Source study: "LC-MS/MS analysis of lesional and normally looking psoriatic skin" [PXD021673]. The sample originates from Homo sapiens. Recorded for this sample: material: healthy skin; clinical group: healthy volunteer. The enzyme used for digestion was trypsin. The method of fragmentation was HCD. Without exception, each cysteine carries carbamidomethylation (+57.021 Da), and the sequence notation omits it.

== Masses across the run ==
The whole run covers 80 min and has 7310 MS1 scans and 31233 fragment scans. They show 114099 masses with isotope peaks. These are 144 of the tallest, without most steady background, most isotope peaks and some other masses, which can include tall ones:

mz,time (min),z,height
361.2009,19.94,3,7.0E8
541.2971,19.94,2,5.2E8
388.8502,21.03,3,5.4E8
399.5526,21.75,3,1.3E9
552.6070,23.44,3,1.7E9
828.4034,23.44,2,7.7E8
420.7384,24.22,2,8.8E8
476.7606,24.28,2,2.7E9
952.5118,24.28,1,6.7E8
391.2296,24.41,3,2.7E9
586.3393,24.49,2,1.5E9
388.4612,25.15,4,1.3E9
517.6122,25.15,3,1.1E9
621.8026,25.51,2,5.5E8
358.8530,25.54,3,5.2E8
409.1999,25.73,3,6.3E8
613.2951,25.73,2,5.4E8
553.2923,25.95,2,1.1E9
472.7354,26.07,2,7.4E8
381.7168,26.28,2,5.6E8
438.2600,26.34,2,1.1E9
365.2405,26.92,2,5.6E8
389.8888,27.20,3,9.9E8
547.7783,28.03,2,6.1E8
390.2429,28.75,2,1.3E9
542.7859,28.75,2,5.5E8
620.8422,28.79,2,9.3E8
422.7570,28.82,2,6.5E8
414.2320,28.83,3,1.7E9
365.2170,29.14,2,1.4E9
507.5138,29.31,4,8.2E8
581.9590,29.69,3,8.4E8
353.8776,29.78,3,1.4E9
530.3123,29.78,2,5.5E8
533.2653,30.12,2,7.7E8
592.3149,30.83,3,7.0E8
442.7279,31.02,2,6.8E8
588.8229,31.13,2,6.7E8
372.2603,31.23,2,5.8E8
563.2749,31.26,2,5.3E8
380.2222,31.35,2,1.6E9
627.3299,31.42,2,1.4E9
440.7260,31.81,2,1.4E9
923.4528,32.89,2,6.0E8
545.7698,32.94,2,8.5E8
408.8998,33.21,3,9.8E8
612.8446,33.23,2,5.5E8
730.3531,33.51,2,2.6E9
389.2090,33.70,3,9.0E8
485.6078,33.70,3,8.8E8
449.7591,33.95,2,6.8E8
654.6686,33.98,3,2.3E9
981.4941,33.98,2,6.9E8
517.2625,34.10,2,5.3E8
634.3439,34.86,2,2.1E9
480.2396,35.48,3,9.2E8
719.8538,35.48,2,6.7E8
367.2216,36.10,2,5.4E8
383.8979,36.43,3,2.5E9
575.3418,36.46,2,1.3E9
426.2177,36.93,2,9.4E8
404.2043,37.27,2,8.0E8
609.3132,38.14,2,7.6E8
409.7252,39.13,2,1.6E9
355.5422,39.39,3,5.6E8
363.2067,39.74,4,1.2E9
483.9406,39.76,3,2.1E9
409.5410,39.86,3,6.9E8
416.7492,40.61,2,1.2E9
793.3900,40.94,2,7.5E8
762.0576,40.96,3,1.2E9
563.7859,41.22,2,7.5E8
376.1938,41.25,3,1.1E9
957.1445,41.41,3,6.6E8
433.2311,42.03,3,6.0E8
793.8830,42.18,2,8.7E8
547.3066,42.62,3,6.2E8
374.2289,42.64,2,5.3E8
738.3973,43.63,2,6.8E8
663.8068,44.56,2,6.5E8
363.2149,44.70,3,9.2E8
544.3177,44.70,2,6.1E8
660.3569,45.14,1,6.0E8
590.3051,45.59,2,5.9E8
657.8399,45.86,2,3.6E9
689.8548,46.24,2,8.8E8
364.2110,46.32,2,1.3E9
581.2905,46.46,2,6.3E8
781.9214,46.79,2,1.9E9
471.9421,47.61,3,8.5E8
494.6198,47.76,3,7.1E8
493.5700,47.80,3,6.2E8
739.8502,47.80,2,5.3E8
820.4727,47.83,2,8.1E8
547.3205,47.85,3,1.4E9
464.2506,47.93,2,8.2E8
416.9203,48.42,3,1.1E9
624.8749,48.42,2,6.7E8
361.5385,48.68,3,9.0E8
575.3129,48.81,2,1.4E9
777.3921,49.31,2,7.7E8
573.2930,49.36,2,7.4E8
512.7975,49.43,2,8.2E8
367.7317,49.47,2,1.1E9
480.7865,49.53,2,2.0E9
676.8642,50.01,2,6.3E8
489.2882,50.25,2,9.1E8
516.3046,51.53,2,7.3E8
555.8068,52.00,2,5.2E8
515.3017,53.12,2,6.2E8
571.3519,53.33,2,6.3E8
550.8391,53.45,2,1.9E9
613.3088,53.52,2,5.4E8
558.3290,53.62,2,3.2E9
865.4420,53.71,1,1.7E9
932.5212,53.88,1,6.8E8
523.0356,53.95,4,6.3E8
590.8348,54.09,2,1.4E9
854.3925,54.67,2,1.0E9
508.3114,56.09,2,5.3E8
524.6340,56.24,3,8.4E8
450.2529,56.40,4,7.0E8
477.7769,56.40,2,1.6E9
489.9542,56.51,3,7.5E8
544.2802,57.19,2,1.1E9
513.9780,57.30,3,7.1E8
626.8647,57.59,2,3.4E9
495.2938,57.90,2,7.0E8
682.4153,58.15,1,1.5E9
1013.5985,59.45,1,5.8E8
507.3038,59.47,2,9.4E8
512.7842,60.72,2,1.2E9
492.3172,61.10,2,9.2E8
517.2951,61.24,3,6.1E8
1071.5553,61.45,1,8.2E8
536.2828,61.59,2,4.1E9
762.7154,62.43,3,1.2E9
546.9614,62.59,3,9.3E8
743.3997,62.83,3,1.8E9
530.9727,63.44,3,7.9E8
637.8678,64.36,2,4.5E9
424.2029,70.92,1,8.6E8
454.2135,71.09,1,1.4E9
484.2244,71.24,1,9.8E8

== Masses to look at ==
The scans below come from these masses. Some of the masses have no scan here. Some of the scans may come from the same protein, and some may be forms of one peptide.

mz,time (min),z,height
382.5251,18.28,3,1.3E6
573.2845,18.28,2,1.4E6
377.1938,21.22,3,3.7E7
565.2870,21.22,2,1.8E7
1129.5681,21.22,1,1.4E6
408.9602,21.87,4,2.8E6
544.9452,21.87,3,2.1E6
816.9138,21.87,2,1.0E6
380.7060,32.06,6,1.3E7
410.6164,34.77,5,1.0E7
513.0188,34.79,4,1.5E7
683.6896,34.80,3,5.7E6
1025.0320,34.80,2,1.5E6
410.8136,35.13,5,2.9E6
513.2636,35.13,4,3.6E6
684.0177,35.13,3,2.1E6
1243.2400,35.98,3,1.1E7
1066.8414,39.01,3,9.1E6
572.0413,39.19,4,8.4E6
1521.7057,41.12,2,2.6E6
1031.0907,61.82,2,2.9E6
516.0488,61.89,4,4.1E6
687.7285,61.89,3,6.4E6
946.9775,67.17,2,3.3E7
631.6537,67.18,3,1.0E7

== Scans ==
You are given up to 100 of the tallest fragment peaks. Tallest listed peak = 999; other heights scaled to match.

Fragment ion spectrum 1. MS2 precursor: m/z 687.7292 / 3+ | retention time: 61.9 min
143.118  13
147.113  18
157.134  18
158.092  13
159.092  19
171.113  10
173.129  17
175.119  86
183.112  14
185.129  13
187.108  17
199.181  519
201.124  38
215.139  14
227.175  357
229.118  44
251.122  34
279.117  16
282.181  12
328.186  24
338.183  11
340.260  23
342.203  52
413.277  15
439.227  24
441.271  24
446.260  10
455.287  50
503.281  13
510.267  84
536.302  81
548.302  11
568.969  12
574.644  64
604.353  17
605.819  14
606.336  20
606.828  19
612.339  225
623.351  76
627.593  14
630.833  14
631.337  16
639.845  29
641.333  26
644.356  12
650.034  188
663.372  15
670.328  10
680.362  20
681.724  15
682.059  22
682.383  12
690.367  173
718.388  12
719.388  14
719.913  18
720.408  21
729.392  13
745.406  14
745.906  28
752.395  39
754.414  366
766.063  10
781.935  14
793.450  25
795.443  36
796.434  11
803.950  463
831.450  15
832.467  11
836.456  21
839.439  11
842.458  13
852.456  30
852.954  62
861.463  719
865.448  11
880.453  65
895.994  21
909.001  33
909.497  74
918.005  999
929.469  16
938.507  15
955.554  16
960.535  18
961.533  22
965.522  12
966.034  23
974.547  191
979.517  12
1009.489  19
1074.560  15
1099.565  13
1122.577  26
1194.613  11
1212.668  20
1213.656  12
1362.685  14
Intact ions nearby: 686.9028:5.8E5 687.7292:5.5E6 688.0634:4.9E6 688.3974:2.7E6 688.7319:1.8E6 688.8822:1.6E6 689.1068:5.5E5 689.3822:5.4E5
Assignment: ILLDVKTRLEQEIATYR
ID confidence: very high
Protein: Keratin, type I cytoskeletal 14 (KRT14, P02533) (or a close relative)
Assigned peaks: internal IA-CO (157.134) | y1-NH3 (158.092) | y1 (175.119) | internal IA (185.129) | a2 (199.181) | internal LD-CO (201.124) | b2 (227.175) | internal LD (229.118) | internal LDV (328.186) | y2 (338.183) | b3 (340.260) | internal LLD (342.203) | y3 (439.227) | internal LLDV (441.271) | b4 (455.287) | y4 (510.267) | y14^3 (574.644) | y15^3 (612.339) | y5 (623.351) | y10-H2O^2 (630.833) | y10-NH3^2 (631.337) | y10^2 (639.845) | y16^3 (650.034) | precursor-H2O^3 (681.724) | precursor-NH3^3 (682.059) | y11^2 (690.367) | b12^2 (719.913) | b12^2 iso1 (720.408) | y12-H2O^2 (745.406) | y12-NH3^2 (745.906) | y6 (752.395) | y12^2 (754.414) | y13-NH3^2 (795.443) | y13^2 (803.950) | y14-H2O^2 (852.456) | y14-NH3^2 (852.954) | y14^2 (861.463) | y7 (880.453) | y15-H2O^2 (909.001) | y15-NH3^2 (909.497) | y15^2 (918.005) | y16-NH3^2 (966.034) | y16^2 (974.547) | y8 (1009.489) | y9 (1122.577)

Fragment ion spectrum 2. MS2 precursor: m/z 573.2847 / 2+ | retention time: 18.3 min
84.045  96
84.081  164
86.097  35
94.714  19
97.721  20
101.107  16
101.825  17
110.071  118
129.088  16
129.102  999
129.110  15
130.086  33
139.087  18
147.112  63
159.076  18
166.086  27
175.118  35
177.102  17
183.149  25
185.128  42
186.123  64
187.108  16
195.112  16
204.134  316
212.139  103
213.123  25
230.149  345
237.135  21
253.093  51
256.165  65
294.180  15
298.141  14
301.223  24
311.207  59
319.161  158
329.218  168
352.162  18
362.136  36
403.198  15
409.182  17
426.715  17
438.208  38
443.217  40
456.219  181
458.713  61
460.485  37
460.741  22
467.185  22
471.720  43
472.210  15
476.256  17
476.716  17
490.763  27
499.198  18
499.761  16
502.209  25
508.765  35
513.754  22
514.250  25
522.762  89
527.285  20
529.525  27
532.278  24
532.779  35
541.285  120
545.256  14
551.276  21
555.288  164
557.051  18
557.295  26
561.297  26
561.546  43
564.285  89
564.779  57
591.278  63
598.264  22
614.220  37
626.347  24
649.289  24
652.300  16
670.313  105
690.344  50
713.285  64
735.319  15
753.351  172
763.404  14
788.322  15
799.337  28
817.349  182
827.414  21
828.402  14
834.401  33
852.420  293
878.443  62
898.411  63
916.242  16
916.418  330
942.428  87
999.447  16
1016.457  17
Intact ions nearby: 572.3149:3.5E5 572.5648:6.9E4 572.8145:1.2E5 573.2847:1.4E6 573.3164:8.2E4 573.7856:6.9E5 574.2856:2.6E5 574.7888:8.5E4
Assignment: TKVM[Oxidation]DVHDGK
ID confidence: very high
Protein: Keratin, type I cytoskeletal 14 (KRT14, P02533) (or a close relative)
Assigned peaks: immonium K-NH3 (84.081) | immonium K (101.107) | immonium H (110.071) | y1-H2O (129.102) | y1-NH3 (130.086) | y1 (147.112) | y2-H2O (186.123) | y2-NH3 (187.108) | y2 (204.134) | b2-H2O (212.139) | b2-NH3 (213.123) | b2 (230.149) | internal VH (237.135) | internal HD (253.093) | a3 (301.223) | b3-H2O (311.207) | y3 (319.161) | b3 (329.218) | internal DVH (352.162) | internal VM[Oxidation]D (362.136) | y7^2 (409.182) | y8-CH4SO^2 (426.715) | y4-H2O (438.208) | y4 (456.219) | y8^2 (458.713) | internal DVHD (467.185) | b8^2 (471.720) | b4 (476.256) | y9-CH4SO^2 (490.763) | internal M[Oxidation]DVH (499.198) | y9-H2O^2 (513.754) | y9-NH3^2 (514.250) | y9^2 (522.762) | b5-CH4SO (527.285) | precursor-CH4SO^2 (541.285) | y5 (555.288) | b5 (591.278) | b6-CH4SO (626.347) | y6-H2O (652.300) | y6 (670.313) | b6 (690.344) | y7-CH4SO (753.351) | b7-CH4SO (763.404) | y7-H2O (799.337) | y7 (817.349) | b7 (827.414) | y8-CH4SO (852.420) | y8-H2O (898.411) | y8 (916.418) | b8 (942.428) | b9 (999.447)

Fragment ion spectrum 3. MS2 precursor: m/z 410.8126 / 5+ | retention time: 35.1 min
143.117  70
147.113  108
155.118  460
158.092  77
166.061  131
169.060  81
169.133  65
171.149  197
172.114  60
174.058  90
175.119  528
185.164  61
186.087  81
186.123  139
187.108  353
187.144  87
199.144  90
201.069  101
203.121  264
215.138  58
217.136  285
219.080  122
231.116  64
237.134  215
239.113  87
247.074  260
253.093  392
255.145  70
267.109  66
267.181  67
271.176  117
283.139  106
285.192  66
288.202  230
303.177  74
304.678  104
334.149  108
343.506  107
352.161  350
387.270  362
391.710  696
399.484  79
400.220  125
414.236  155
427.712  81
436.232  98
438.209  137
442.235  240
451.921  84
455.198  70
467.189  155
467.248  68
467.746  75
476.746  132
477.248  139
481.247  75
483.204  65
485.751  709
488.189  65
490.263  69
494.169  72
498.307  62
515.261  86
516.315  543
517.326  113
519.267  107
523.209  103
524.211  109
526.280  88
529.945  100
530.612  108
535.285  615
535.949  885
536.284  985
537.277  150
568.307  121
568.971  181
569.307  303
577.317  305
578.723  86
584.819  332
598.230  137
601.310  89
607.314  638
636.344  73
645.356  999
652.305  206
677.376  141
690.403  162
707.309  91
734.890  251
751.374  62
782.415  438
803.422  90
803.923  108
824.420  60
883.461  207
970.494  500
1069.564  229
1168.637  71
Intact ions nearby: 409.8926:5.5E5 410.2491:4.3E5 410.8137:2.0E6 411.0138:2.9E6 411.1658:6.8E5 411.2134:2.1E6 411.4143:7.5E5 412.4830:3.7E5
Assignment: VMDVHDGKVVSTHEQ[Deamidated]VLR
ID confidence: very high
Protein: Keratin, type I cytoskeletal 14 (KRT14, P02533) (or a close relative)
Assigned peaks: y1-NH3 (158.092) | internal VV-CO (171.149) | y1 (175.119) | internal GK (186.123) | internal VS (187.108) | internal VV (199.144) | a2 (203.121) | internal MD-CO (219.080) | b2 (231.116) | internal VH (237.134) | internal TH (239.113) | internal MD (247.074) | internal HD (253.093) | internal HE (267.109) | y2-NH3 (271.176) | internal GKV (285.192) | y2 (288.202) | internal DVH (352.161) | y3 (387.270) | y6^2 (391.710) | internal DGKV (400.220) | internal HDGK (438.209) | y7^2 (442.235) | y12^3 (451.921) | internal DVHD (467.189) | y8-H2O^2 (476.746) | y8-H2O^2 iso1 (477.248) | internal MDVH (483.204) | y8^2 (485.751) | y13^3 (490.263) | y4 (516.315) | y9-H2O^2 (526.280) | y9^2 (535.285) | y14^3 (535.949) | y14^3 iso1 (536.284) | y15^3 (568.971) | y15^3 iso1 (569.307) | y10^2 (584.819) | y16^3 (607.314) | y5 (645.356) | y12^2 (677.376) | y13^2 (734.890) | y6 (782.415) | y14^2 (803.422) | y14^2 iso1 (803.923) | y7 (883.461) | y8 (970.494) | y9 (1069.564) | y10 (1168.637)

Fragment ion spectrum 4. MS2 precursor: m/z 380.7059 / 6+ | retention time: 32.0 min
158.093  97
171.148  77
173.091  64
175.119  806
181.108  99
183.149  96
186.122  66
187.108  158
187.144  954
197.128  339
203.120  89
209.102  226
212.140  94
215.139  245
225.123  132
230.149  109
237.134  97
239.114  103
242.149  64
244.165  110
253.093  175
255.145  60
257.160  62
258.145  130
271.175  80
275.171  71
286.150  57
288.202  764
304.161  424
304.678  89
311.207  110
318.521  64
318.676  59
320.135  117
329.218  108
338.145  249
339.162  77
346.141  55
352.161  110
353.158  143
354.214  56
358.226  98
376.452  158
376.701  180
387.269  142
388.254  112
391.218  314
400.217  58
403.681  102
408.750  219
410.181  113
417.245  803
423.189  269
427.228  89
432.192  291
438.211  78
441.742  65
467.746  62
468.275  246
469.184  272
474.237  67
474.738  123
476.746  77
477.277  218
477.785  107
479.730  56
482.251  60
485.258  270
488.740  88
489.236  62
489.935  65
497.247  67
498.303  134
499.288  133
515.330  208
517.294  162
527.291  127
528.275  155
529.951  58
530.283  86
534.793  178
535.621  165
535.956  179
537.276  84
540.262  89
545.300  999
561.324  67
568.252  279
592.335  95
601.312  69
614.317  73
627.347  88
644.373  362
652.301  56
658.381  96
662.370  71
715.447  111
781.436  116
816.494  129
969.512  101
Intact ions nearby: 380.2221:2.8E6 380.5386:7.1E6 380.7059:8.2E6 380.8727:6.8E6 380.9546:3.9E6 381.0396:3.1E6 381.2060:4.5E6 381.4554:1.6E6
Assignment: TKVMDVHDGKVVSTHEQVLR at M+1
ID confidence: very high
Protein: Keratin, type I cytoskeletal 14 (KRT14, P02533) (or a close relative)
Assigned peaks: y1-NH3 (158.093) | y1 (175.119) | b2-H2O (212.140) | b2 (230.149) | y2-NH3 (271.175) | y2 (288.202) | b3-H2O (311.207) | b3 (329.218) | internal VMD (346.141) | internal DVH (352.161) | y3 (387.269) | y6^2 (391.218) | internal DGKV (400.217) | internal HDGK (438.211) | y7^2 (441.742) | internal KVMD (474.237) | y8-NH3^2 (476.746) | y8^2 (485.258) | y13^3 (489.935) | y4-NH3 (498.303) | y4 (515.330) | y9^2 (534.793) | y14^3 (535.621) | y14^3 iso1 (535.956) | y5-NH3 (627.347) | y5 (644.373) | y6 (781.436) | y8 (969.512)

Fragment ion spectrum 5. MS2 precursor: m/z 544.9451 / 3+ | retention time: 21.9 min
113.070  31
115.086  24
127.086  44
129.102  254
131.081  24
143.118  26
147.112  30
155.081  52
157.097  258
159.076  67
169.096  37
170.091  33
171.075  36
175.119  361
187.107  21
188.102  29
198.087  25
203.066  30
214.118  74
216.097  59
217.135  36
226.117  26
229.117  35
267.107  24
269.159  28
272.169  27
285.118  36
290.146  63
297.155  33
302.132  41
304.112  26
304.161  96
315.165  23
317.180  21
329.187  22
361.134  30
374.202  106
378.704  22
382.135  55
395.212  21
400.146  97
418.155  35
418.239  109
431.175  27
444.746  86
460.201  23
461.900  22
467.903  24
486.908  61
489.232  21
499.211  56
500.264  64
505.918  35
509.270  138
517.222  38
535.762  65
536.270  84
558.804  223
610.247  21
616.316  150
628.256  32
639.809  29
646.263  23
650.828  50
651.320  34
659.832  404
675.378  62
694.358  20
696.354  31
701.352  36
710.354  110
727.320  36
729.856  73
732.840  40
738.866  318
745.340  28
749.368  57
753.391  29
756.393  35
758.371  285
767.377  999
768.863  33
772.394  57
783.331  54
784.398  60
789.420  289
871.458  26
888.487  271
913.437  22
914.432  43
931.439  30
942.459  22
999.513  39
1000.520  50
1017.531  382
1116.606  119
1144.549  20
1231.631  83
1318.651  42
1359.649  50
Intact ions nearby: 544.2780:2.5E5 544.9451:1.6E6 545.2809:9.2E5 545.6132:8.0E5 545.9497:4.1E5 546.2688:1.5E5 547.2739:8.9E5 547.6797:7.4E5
Assignment: VGGTSDVEVNEKKDR
ID confidence: very high
Protein: 60 kDa heat shock protein, mitochondrial (HSPD1, P10809)
Assigned peaks: a2 (129.102) | internal GT-CO (131.081) | b2 (157.097) | internal GT (159.076) | y1 (175.119) | internal GGT-H2O (198.087) | internal SD (203.066) | b3 (214.118) | internal GGT (216.097) | internal VE (229.117) | y2 (290.146) | b4-H2O (297.155) | internal SDV (302.132) | internal TSD (304.112) | b4 (315.165) | y5-H2O^2 (329.187) | internal GTSD (361.134) | y6^2 (395.212) | y3 (418.239) | internal SDVE (431.175) | y7^2 (444.746) | a6 (489.232) | b6-H2O (499.211) | y8-H2O^2 (500.264) | y8^2 (509.270) | b6 (517.222) | y9^2 (558.804) | y10^2 (616.316) | y11-H2O^2 (650.828) | y11-NH3^2 (651.320) | y11^2 (659.832) | y5 (675.378) | y12-H2O^2 (701.352) | y12^2 (710.354) | b8-H2O (727.320) | b14^2 (729.856) | y13^2 (738.866) | b8 (745.340) | y14-H2O^2 (758.371) | y14^2 (767.377) | y6-NH3 (772.394) | y6 (789.420) | y7-NH3 (871.458) | y7 (888.487) | y8-H2O (999.513) | y8 (1017.531) | y9 (1116.606) | y10 (1231.631) | y11 (1318.651)

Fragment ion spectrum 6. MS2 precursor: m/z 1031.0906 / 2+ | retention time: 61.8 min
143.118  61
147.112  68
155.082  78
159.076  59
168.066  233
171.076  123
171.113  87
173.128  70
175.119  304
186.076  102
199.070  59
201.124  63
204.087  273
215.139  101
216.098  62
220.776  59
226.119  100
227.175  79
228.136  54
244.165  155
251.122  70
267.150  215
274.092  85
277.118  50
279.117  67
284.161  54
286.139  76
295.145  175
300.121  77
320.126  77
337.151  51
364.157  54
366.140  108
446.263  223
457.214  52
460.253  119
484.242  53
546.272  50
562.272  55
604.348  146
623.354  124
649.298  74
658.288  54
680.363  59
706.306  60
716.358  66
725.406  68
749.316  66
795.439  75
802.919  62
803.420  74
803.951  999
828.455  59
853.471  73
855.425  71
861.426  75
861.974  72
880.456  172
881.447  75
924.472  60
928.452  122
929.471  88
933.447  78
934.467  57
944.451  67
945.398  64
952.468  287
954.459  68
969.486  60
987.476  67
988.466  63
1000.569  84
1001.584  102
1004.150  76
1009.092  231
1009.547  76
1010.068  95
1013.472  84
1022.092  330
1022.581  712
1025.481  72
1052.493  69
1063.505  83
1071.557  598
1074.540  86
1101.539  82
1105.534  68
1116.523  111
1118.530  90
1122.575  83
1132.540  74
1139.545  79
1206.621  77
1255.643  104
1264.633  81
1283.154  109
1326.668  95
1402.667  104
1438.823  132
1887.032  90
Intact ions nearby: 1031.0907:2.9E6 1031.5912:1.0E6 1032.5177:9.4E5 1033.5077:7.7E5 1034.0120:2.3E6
Same neutral mass as scan 1, in a different charge state and at about the same time. The peaks in common include scan 1's b2, y1, y5, y7, y9 and y13^2.
Assignment: ILLDVKTRLEQEIATYR
ID confidence: high
Protein: Keratin, type I cytoskeletal 14 (KRT14, P02533) (or a close relative)
Assigned peaks: y1 (175.119) | b2 (227.175) | y5 (623.354) | y13-NH3^2 (795.439) | y13^2 (803.951) | y7 (880.456) | precursor-H2O^2 (1022.092) | precursor-NH3^2 (1022.581) | y9-NH3 (1105.534) | y9 (1122.575) | b12 (1438.823) | b16 (1887.032)

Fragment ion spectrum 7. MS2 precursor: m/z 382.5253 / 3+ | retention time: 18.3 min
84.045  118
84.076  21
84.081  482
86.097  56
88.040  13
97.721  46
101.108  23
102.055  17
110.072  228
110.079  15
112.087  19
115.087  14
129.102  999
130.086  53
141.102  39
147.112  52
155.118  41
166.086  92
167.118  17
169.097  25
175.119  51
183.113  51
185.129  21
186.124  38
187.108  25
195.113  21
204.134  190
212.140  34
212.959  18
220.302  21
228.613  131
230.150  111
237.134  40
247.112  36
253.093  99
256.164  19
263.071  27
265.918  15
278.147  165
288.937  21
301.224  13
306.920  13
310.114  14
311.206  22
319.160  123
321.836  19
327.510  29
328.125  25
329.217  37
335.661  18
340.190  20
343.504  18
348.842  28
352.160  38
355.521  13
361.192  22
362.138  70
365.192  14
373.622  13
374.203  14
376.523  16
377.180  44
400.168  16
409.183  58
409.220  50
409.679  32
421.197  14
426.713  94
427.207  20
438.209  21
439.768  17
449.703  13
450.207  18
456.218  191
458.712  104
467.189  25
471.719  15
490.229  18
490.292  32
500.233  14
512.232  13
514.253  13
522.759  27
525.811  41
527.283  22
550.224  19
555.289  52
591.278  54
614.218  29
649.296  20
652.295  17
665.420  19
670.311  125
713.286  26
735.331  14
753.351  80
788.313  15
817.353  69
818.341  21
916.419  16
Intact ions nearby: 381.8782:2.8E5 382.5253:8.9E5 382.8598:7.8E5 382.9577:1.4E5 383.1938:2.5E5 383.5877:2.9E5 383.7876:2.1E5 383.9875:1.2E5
Same neutral mass as scan 2, in a different charge state and at about the same time. The peaks in common include scan 2's y4, y5, y6, y7, y7^2, y8, y8^2 and y9^2.
Assignment: TKVM[Oxidation]DVHDGK
ID confidence: very high
Protein: Keratin, type I cytoskeletal 14 (KRT14, P02533) (or a close relative)
Assigned peaks: immonium K-NH3 (84.081) | immonium D (88.040) | immonium K (101.108) | immonium H (110.072) | y1-H2O (129.102) | y1-NH3 (130.086) | y1 (147.112) | y2-H2O (186.124) | y2-NH3 (187.108) | y2 (204.134) | b2-H2O (212.140) | y4^2 (228.613) | b2 (230.150) | y5^2 (278.147) | a3 (301.224) | internal HDG (310.114) | b3-H2O (311.206) | y3 (319.160) | b3 (329.217) | y6^2 (335.661) | y9^3 (348.842) | internal DVH (352.160) | precursor-CH4SO^3 (361.192) | internal VM[Oxidation]D (362.138) | precursor-H2O^3 (376.523) | y7-CH4SO^2 (377.180) | y7-H2O^2 (400.168) | y7^2 (409.183) | y8-CH4SO^2 (426.713) | y4-H2O (438.209) | y8-H2O^2 (449.703) | y4 (456.218) | y8^2 (458.712) | internal DVHD (467.189) | b8^2 (471.719) | internal KVM[Oxidation]D (490.229) | b9^2 (500.233) | y9-NH3^2 (514.253) | y9^2 (522.759) | b5-CH4SO (527.283) | y5 (555.289) | b5 (591.278) | y6-H2O (652.295) | y6 (670.311) | y7-CH4SO (753.351) | y7 (817.353) | y8 (916.419)

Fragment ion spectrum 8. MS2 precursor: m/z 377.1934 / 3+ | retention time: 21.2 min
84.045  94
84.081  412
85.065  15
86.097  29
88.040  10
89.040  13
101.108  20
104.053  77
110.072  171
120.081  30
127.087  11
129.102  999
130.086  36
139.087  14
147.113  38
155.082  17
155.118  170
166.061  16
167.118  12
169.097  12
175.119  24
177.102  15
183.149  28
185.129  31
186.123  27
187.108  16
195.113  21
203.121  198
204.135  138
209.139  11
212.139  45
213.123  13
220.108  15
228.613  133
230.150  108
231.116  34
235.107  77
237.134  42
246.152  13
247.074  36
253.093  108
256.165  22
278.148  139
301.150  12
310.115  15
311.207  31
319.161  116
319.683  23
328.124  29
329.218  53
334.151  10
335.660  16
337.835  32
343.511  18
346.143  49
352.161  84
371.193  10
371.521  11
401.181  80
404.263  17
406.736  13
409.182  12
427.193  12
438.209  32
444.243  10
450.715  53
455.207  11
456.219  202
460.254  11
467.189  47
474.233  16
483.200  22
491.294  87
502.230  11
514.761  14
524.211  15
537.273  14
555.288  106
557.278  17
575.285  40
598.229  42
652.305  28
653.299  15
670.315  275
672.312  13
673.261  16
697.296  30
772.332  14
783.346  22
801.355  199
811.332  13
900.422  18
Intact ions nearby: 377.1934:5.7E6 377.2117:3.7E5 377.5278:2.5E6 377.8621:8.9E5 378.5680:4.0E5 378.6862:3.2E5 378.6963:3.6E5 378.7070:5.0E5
Compared with scan 7, this peptide measures about 16.00 Da lighter. The peaks in common include scan 7's y2, y3, y4, y4^2, y5, y5^2, y6 and y6^2. Shifted by that mass, divided by the ion's charge: that scan's b5 to 575.285, y7 to 801.355, y7^2 to 401.181, y8 to 900.422, y8^2 to 450.715.
Assignment: TKVMDVHDGK
ID confidence: very high
Protein: Keratin, type I cytoskeletal 14 (KRT14, P02533) (or a close relative)
Assigned peaks: immonium K-NH3 (84.081) | immonium D (88.040) | immonium K (101.108) | immonium M (104.053) | immonium H (110.072) | y1-H2O (129.102) | y1-NH3 (130.086) | y1 (147.113) | y2-H2O (186.123) | y2-NH3 (187.108) | internal VM-CO (203.121) | y2 (204.135) | internal VH-CO (209.139) | b2-H2O (212.139) | b2-NH3 (213.123) | y4^2 (228.613) | b2 (230.150) | internal VM (231.116) | internal VH (237.134) | internal MD (247.074) | internal HD (253.093) | y5^2 (278.148) | y3-H2O (301.150) | internal HDG (310.115) | b3-H2O (311.207) | y3 (319.161) | b3 (329.218) | y6^2 (335.660) | y9^3 (343.511) | internal VMD (346.143) | internal DVH (352.161) | precursor-H2O^3 (371.193) | precursor-NH3^3 (371.521) | y7^2 (401.181) | internal VHDG (409.182) | y4-H2O (438.209) | y8^2 (450.715) | b8-NH3^2 (455.207) | y4 (456.219) | b4 (460.254) | internal DVHD (467.189) | internal MDVH (483.200) | y9^2 (514.761) | y5-H2O (537.273) | y5 (555.288) | b5-H2O (557.278) | b5 (575.285) | y6-H2O (652.305) | y6 (670.315) | y7-H2O (783.346) | y7 (801.355) | y8 (900.422)

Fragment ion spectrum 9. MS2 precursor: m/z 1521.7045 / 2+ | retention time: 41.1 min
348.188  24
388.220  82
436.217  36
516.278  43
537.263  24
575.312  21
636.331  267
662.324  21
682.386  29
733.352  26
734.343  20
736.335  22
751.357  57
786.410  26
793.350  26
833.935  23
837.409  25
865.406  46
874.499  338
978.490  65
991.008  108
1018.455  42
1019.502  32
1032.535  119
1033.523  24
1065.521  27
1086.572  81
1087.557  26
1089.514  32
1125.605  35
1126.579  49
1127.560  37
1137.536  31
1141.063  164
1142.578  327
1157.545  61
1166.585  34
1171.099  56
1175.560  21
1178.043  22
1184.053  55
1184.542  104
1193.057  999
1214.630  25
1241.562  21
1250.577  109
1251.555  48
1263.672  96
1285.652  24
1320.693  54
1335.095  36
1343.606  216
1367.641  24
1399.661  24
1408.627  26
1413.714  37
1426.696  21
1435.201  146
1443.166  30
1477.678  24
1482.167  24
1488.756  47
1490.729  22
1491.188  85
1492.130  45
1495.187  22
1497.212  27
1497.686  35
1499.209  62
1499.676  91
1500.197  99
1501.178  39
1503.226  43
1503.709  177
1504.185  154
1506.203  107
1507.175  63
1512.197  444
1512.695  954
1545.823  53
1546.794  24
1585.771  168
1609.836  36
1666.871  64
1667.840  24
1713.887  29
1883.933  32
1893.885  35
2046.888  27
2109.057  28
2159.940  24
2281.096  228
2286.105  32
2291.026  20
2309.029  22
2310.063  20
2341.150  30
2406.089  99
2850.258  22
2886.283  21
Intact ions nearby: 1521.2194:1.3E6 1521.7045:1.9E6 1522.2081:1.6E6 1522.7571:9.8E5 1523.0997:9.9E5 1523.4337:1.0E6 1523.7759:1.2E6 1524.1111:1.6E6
Assignment: LLEGEDAHLSSSQFSSGSQSSRDVTSSSR at M+1
ID confidence: high
Protein: Keratin, type I cytoskeletal 14 (KRT14, P02533) (or a close relative)
Assigned peaks: y4 (436.217) | y5 (537.263) | y6 (636.331) | y7-H2O (733.352) | y7-NH3 (734.343) | y7 (751.357) | a8 (837.409) | b8 (865.406) | b9 (978.490) | b10 (1065.521) | y22^2 (1157.545) | y23-H2O^2 (1184.053) | y23-NH3^2 (1184.542) | y23^2 (1193.057) | y24-H2O^2 (1241.562) | y24^2 (1250.577) | y26-NH3^2 (1335.095) | y26^2 (1343.606) | b13 (1367.641) | b14-NH3 (1497.686) | precursor-H2O^2 (1512.197) | precursor-NH3^2 (1512.695) | y20-NH3 (2046.888) | b22 (2291.026) | b23 (2406.089) | b28-NH3 (2850.258)

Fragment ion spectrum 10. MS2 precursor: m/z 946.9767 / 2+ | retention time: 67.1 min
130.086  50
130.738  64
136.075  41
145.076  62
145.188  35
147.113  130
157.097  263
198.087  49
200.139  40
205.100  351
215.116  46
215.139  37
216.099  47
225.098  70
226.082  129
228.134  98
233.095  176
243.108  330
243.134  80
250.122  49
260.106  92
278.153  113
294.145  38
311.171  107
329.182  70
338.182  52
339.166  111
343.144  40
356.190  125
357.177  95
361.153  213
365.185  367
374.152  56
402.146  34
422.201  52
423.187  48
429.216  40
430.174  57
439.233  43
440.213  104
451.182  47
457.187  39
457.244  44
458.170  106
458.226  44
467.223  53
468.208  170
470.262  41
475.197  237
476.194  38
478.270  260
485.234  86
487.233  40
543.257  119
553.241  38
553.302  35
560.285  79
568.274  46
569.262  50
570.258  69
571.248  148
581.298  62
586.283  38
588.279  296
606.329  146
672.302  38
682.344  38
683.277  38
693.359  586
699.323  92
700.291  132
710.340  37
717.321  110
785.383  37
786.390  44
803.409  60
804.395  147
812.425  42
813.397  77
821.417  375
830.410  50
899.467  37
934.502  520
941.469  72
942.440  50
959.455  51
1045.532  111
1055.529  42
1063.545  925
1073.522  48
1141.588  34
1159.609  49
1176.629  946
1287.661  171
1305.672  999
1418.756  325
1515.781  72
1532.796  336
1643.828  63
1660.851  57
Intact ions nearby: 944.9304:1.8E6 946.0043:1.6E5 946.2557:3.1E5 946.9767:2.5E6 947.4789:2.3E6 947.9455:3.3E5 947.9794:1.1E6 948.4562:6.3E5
Assignment: TMQNLEIELQSQLSMK
ID confidence: very high
Protein: Keratin, type I cytoskeletal 14 (KRT14, P02533) (or a close relative)
Assigned peaks: y1-NH3 (130.086) | y1 (147.113) | internal QS-H2O (198.087) | internal NL-CO (200.139) | a2 (205.100) | internal QN-CO (215.116) | internal LE-CO (215.139) | internal QS (216.099) | internal NL (228.134) | b2 (233.095) | internal QN (243.108) | internal LE (243.134) | internal MQ (260.106) | y2 (278.153) | internal LQS-H2O (311.171) | internal LQS (329.182) | internal NLE-H2O (339.166) | b3-H2O (343.144) | internal QNL (356.190) | internal NLE (357.177) | b3 (361.153) | y3 (365.185) | internal MQN (374.152) | b4-H2O (457.187) | b4-NH3 (458.170) | internal ELQS (458.226) | internal NLEI (470.262) | b4 (475.197) | y4 (478.270) | internal QNLE (485.234) | internal MQNL (487.233) | a5 (560.285) | b5-NH3 (571.248) | b5 (588.279) | y5 (606.329) | y6 (693.359) | b6-NH3 (700.291) | b6 (717.321) | y7-H2O (803.409) | y7-NH3 (804.395) | y7 (821.417) | b7 (830.410) | y8 (934.502) | b8 (959.455) | y9-H2O (1045.532) | y9 (1063.545) | y10-NH3 (1159.609) | y10 (1176.629) | y11-H2O (1287.661) | y11 (1305.672) | y12 (1418.756) | y13-NH3 (1515.781) | y13 (1532.796) | y14-NH3 (1643.828) | y14 (1660.851)

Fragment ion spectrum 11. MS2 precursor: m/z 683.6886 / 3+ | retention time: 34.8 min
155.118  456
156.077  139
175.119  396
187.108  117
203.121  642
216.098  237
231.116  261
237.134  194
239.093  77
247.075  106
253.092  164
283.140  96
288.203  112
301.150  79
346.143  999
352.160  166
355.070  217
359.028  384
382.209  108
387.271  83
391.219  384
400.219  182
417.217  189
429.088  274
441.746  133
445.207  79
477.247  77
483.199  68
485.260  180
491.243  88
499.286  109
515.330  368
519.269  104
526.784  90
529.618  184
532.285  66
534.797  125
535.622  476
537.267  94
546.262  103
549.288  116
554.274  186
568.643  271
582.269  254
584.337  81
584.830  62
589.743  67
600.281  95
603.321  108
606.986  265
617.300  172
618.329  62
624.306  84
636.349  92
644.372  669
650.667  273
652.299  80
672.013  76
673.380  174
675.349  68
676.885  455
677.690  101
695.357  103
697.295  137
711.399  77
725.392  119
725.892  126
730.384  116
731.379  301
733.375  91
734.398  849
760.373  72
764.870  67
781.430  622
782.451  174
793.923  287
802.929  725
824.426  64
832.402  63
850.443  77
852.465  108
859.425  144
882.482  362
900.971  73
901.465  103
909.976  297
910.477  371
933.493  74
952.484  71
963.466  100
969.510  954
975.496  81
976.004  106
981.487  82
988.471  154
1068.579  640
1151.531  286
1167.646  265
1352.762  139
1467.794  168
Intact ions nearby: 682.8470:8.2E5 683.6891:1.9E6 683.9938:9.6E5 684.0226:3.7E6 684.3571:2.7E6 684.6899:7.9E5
Against scan 3, the neutral mass is about 0.98 Da lighter. The peaks in common include that scan's b2, y1, y2 and y3. Moved by the same mass, divided by the ion's charge: scan 3's y4 to 515.330, y5 to 644.372, y6 to 781.430, y6^2 to 391.219, y7 to 882.482.
Assignment: VMDVHDGKVVSTHEQVLR
ID confidence: very high
Protein: Keratin, type I cytoskeletal 14 (KRT14, P02533) (or a close relative)
Assigned peaks: y1 (175.119) | internal VS (187.108) | a2 (203.121) | b2 (231.116) | internal VH (237.134) | internal MD (247.075) | internal HD (253.092) | y2 (288.203) | internal DGK (301.150) | b3 (346.143) | internal DVH (352.160) | y3 (387.271) | y6^2 (391.219) | internal DGKV (400.219) | a4 (417.217) | y7^2 (441.746) | b4 (445.207) | internal MDVH (483.199) | y8^2 (485.260) | b9^2 (491.243) | y4 (515.330) | y9^2 (534.797) | a5 (554.274) | y15^3 (568.643) | b5 (582.269) | y16^3 (606.986) | y5 (644.372) | y17^3 (650.667) | y12^2 (676.885) | precursor-H2O^3 (677.690) | b6 (697.295) | y13-H2O^2 (725.392) | y13-NH3^2 (725.892) | y13^2 (734.398) | y6 (781.430) | y14-H2O^2 (793.923) | y14^2 (802.929) | y15^2 (852.465) | y7 (882.482) | y16-H2O^2 (900.971) | y16-NH3^2 (901.465) | y16^2 (909.976) | y16^2 iso1 (910.477) | y8-NH3 (952.484) | b9-H2O (963.466) | y8 (969.510) | y17^2 (975.496) | y17^2 iso1 (976.004) | b9 (981.487) | y9 (1068.579) | y10 (1167.646) | y12 (1352.762) | y13 (1467.794)

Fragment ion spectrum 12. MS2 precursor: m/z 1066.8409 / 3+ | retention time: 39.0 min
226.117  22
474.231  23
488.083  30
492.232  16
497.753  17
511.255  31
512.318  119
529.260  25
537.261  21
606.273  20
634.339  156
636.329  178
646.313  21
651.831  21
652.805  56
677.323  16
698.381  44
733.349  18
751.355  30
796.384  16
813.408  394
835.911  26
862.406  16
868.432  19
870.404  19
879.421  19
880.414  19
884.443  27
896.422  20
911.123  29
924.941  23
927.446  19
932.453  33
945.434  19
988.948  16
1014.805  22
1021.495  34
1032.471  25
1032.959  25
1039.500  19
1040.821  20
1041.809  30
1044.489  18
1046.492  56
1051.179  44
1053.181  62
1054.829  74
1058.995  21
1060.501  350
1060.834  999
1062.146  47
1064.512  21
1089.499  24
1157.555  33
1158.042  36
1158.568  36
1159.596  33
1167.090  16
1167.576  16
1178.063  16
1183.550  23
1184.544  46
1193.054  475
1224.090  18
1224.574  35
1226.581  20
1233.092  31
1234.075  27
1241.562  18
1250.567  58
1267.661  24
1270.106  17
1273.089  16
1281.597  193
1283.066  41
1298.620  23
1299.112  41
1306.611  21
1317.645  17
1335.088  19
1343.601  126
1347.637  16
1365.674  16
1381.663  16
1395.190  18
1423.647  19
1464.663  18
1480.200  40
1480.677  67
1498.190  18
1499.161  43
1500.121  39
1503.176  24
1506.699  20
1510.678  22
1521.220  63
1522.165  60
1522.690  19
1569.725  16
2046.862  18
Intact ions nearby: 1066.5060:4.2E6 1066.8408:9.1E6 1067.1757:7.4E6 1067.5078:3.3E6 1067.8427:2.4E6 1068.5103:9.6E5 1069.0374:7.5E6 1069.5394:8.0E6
Assignment: RLLEGEDAHLSSSQFSSGSQSSRDVTSSSR at M+1
ID confidence: very high
Protein: Keratin, type I cytoskeletal 14 (KRT14, P02533) (or a close relative)
Assigned peaks: y9^2 (497.753) | b9^2 (511.255) | b4 (512.318) | y5 (537.261) | y6 (636.329) | b12-NH3^2 (646.313) | y13^2 (677.323) | b6 (698.381) | y7-H2O (733.349) | y7 (751.355) | b7-NH3 (796.384) | b7 (813.408) | b15^2 (835.911) | b16^2 (879.421) | b8 (884.443) | y18^2 (945.434) | y19^2 (988.948) | b9 (1021.495) | y20^2 (1032.471) | b20^2 (1058.995) | precursor-H2O^3 (1060.501) | precursor-NH3^3 (1060.834) | y23-NH3^2 (1184.544) | y23^2 (1193.054) | b23^2 (1224.090) | y24-H2O^2 (1241.562) | y24^2 (1250.567) | b24-NH3^2 (1273.089) | b24^2 (1281.597) | y26-NH3^2 (1335.088) | y26^2 (1343.601) | b26^2 (1381.663) | y14-NH3 (1423.647) | y28^2 (1464.663) | b29-H2O^2 (1503.176) | b14-NH3 (1506.699) | y15-NH3 (1510.678) | y29^2 (1521.220)

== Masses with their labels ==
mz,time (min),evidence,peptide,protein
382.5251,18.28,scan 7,TKVM[Oxidation]DVHDGK,KRT14 (or a close relative)
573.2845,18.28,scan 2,TKVM[Oxidation]DVHDGK,KRT14 (or a close relative)
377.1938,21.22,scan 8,TKVMDVHDGK,KRT14 (or a close relative)
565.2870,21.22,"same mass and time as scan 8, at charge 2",TKVMDVHDGK,KRT14 (or a close relative)
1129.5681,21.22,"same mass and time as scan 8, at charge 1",TKVMDVHDGK,KRT14 (or a close relative)
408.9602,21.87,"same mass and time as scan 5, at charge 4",VGGTSDVEVNEKKDR,HSPD1
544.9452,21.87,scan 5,VGGTSDVEVNEKKDR,HSPD1
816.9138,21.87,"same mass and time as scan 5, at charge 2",VGGTSDVEVNEKKDR,HSPD1
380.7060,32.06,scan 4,TKVMDVHDGKVVSTHEQVLR at M+1,KRT14 (or a close relative)
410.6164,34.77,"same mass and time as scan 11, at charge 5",VMDVHDGKVVSTHEQVLR,KRT14 (or a close relative)
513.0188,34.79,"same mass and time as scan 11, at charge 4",VMDVHDGKVVSTHEQVLR,KRT14 (or a close relative)
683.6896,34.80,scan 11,VMDVHDGKVVSTHEQVLR,KRT14 (or a close relative)
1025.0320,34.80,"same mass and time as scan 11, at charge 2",VMDVHDGKVVSTHEQVLR,KRT14 (or a close relative)
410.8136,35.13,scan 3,VMDVHDGKVVSTHEQ[Deamidated]VLR,KRT14 (or a close relative)
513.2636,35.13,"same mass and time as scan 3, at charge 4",VMDVHDGKVVSTHEQ[Deamidated]VLR,KRT14 (or a close relative)
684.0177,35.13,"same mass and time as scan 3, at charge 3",VMDVHDGKVVSTHEQ[Deamidated]VLR,KRT14 (or a close relative)
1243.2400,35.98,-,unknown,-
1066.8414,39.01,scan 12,RLLEGEDAHLSSSQFSSGSQSSRDVTSSSR at M+1,KRT14 (or a close relative)
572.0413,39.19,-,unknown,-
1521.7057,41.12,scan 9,LLEGEDAHLSSSQFSSGSQSSRDVTSSSR at M+1,KRT14 (or a close relative)
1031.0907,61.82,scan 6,ILLDVKTRLEQEIATYR,KRT14 (or a close relative)
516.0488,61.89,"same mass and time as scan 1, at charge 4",ILLDVKTRLEQEIATYR,KRT14 (or a close relative)
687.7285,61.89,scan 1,ILLDVKTRLEQEIATYR,KRT14 (or a close relative)
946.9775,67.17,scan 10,TMQNLEIELQSQLSMK,KRT14 (or a close relative)
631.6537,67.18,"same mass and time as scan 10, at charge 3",TMQNLEIELQSQLSMK,KRT14 (or a close relative)

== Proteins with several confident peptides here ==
- Scans 1, 2, 3, 4, 6, 7, 8, 9, 10, 11 and 12: 7 peptides of Keratin, type I cytoskeletal 14 (KRT14, P02533). These scans cover residues 337-352, 400-446 and 450-469 of its 472 residues. 1 of the peptides could also come from a close relative.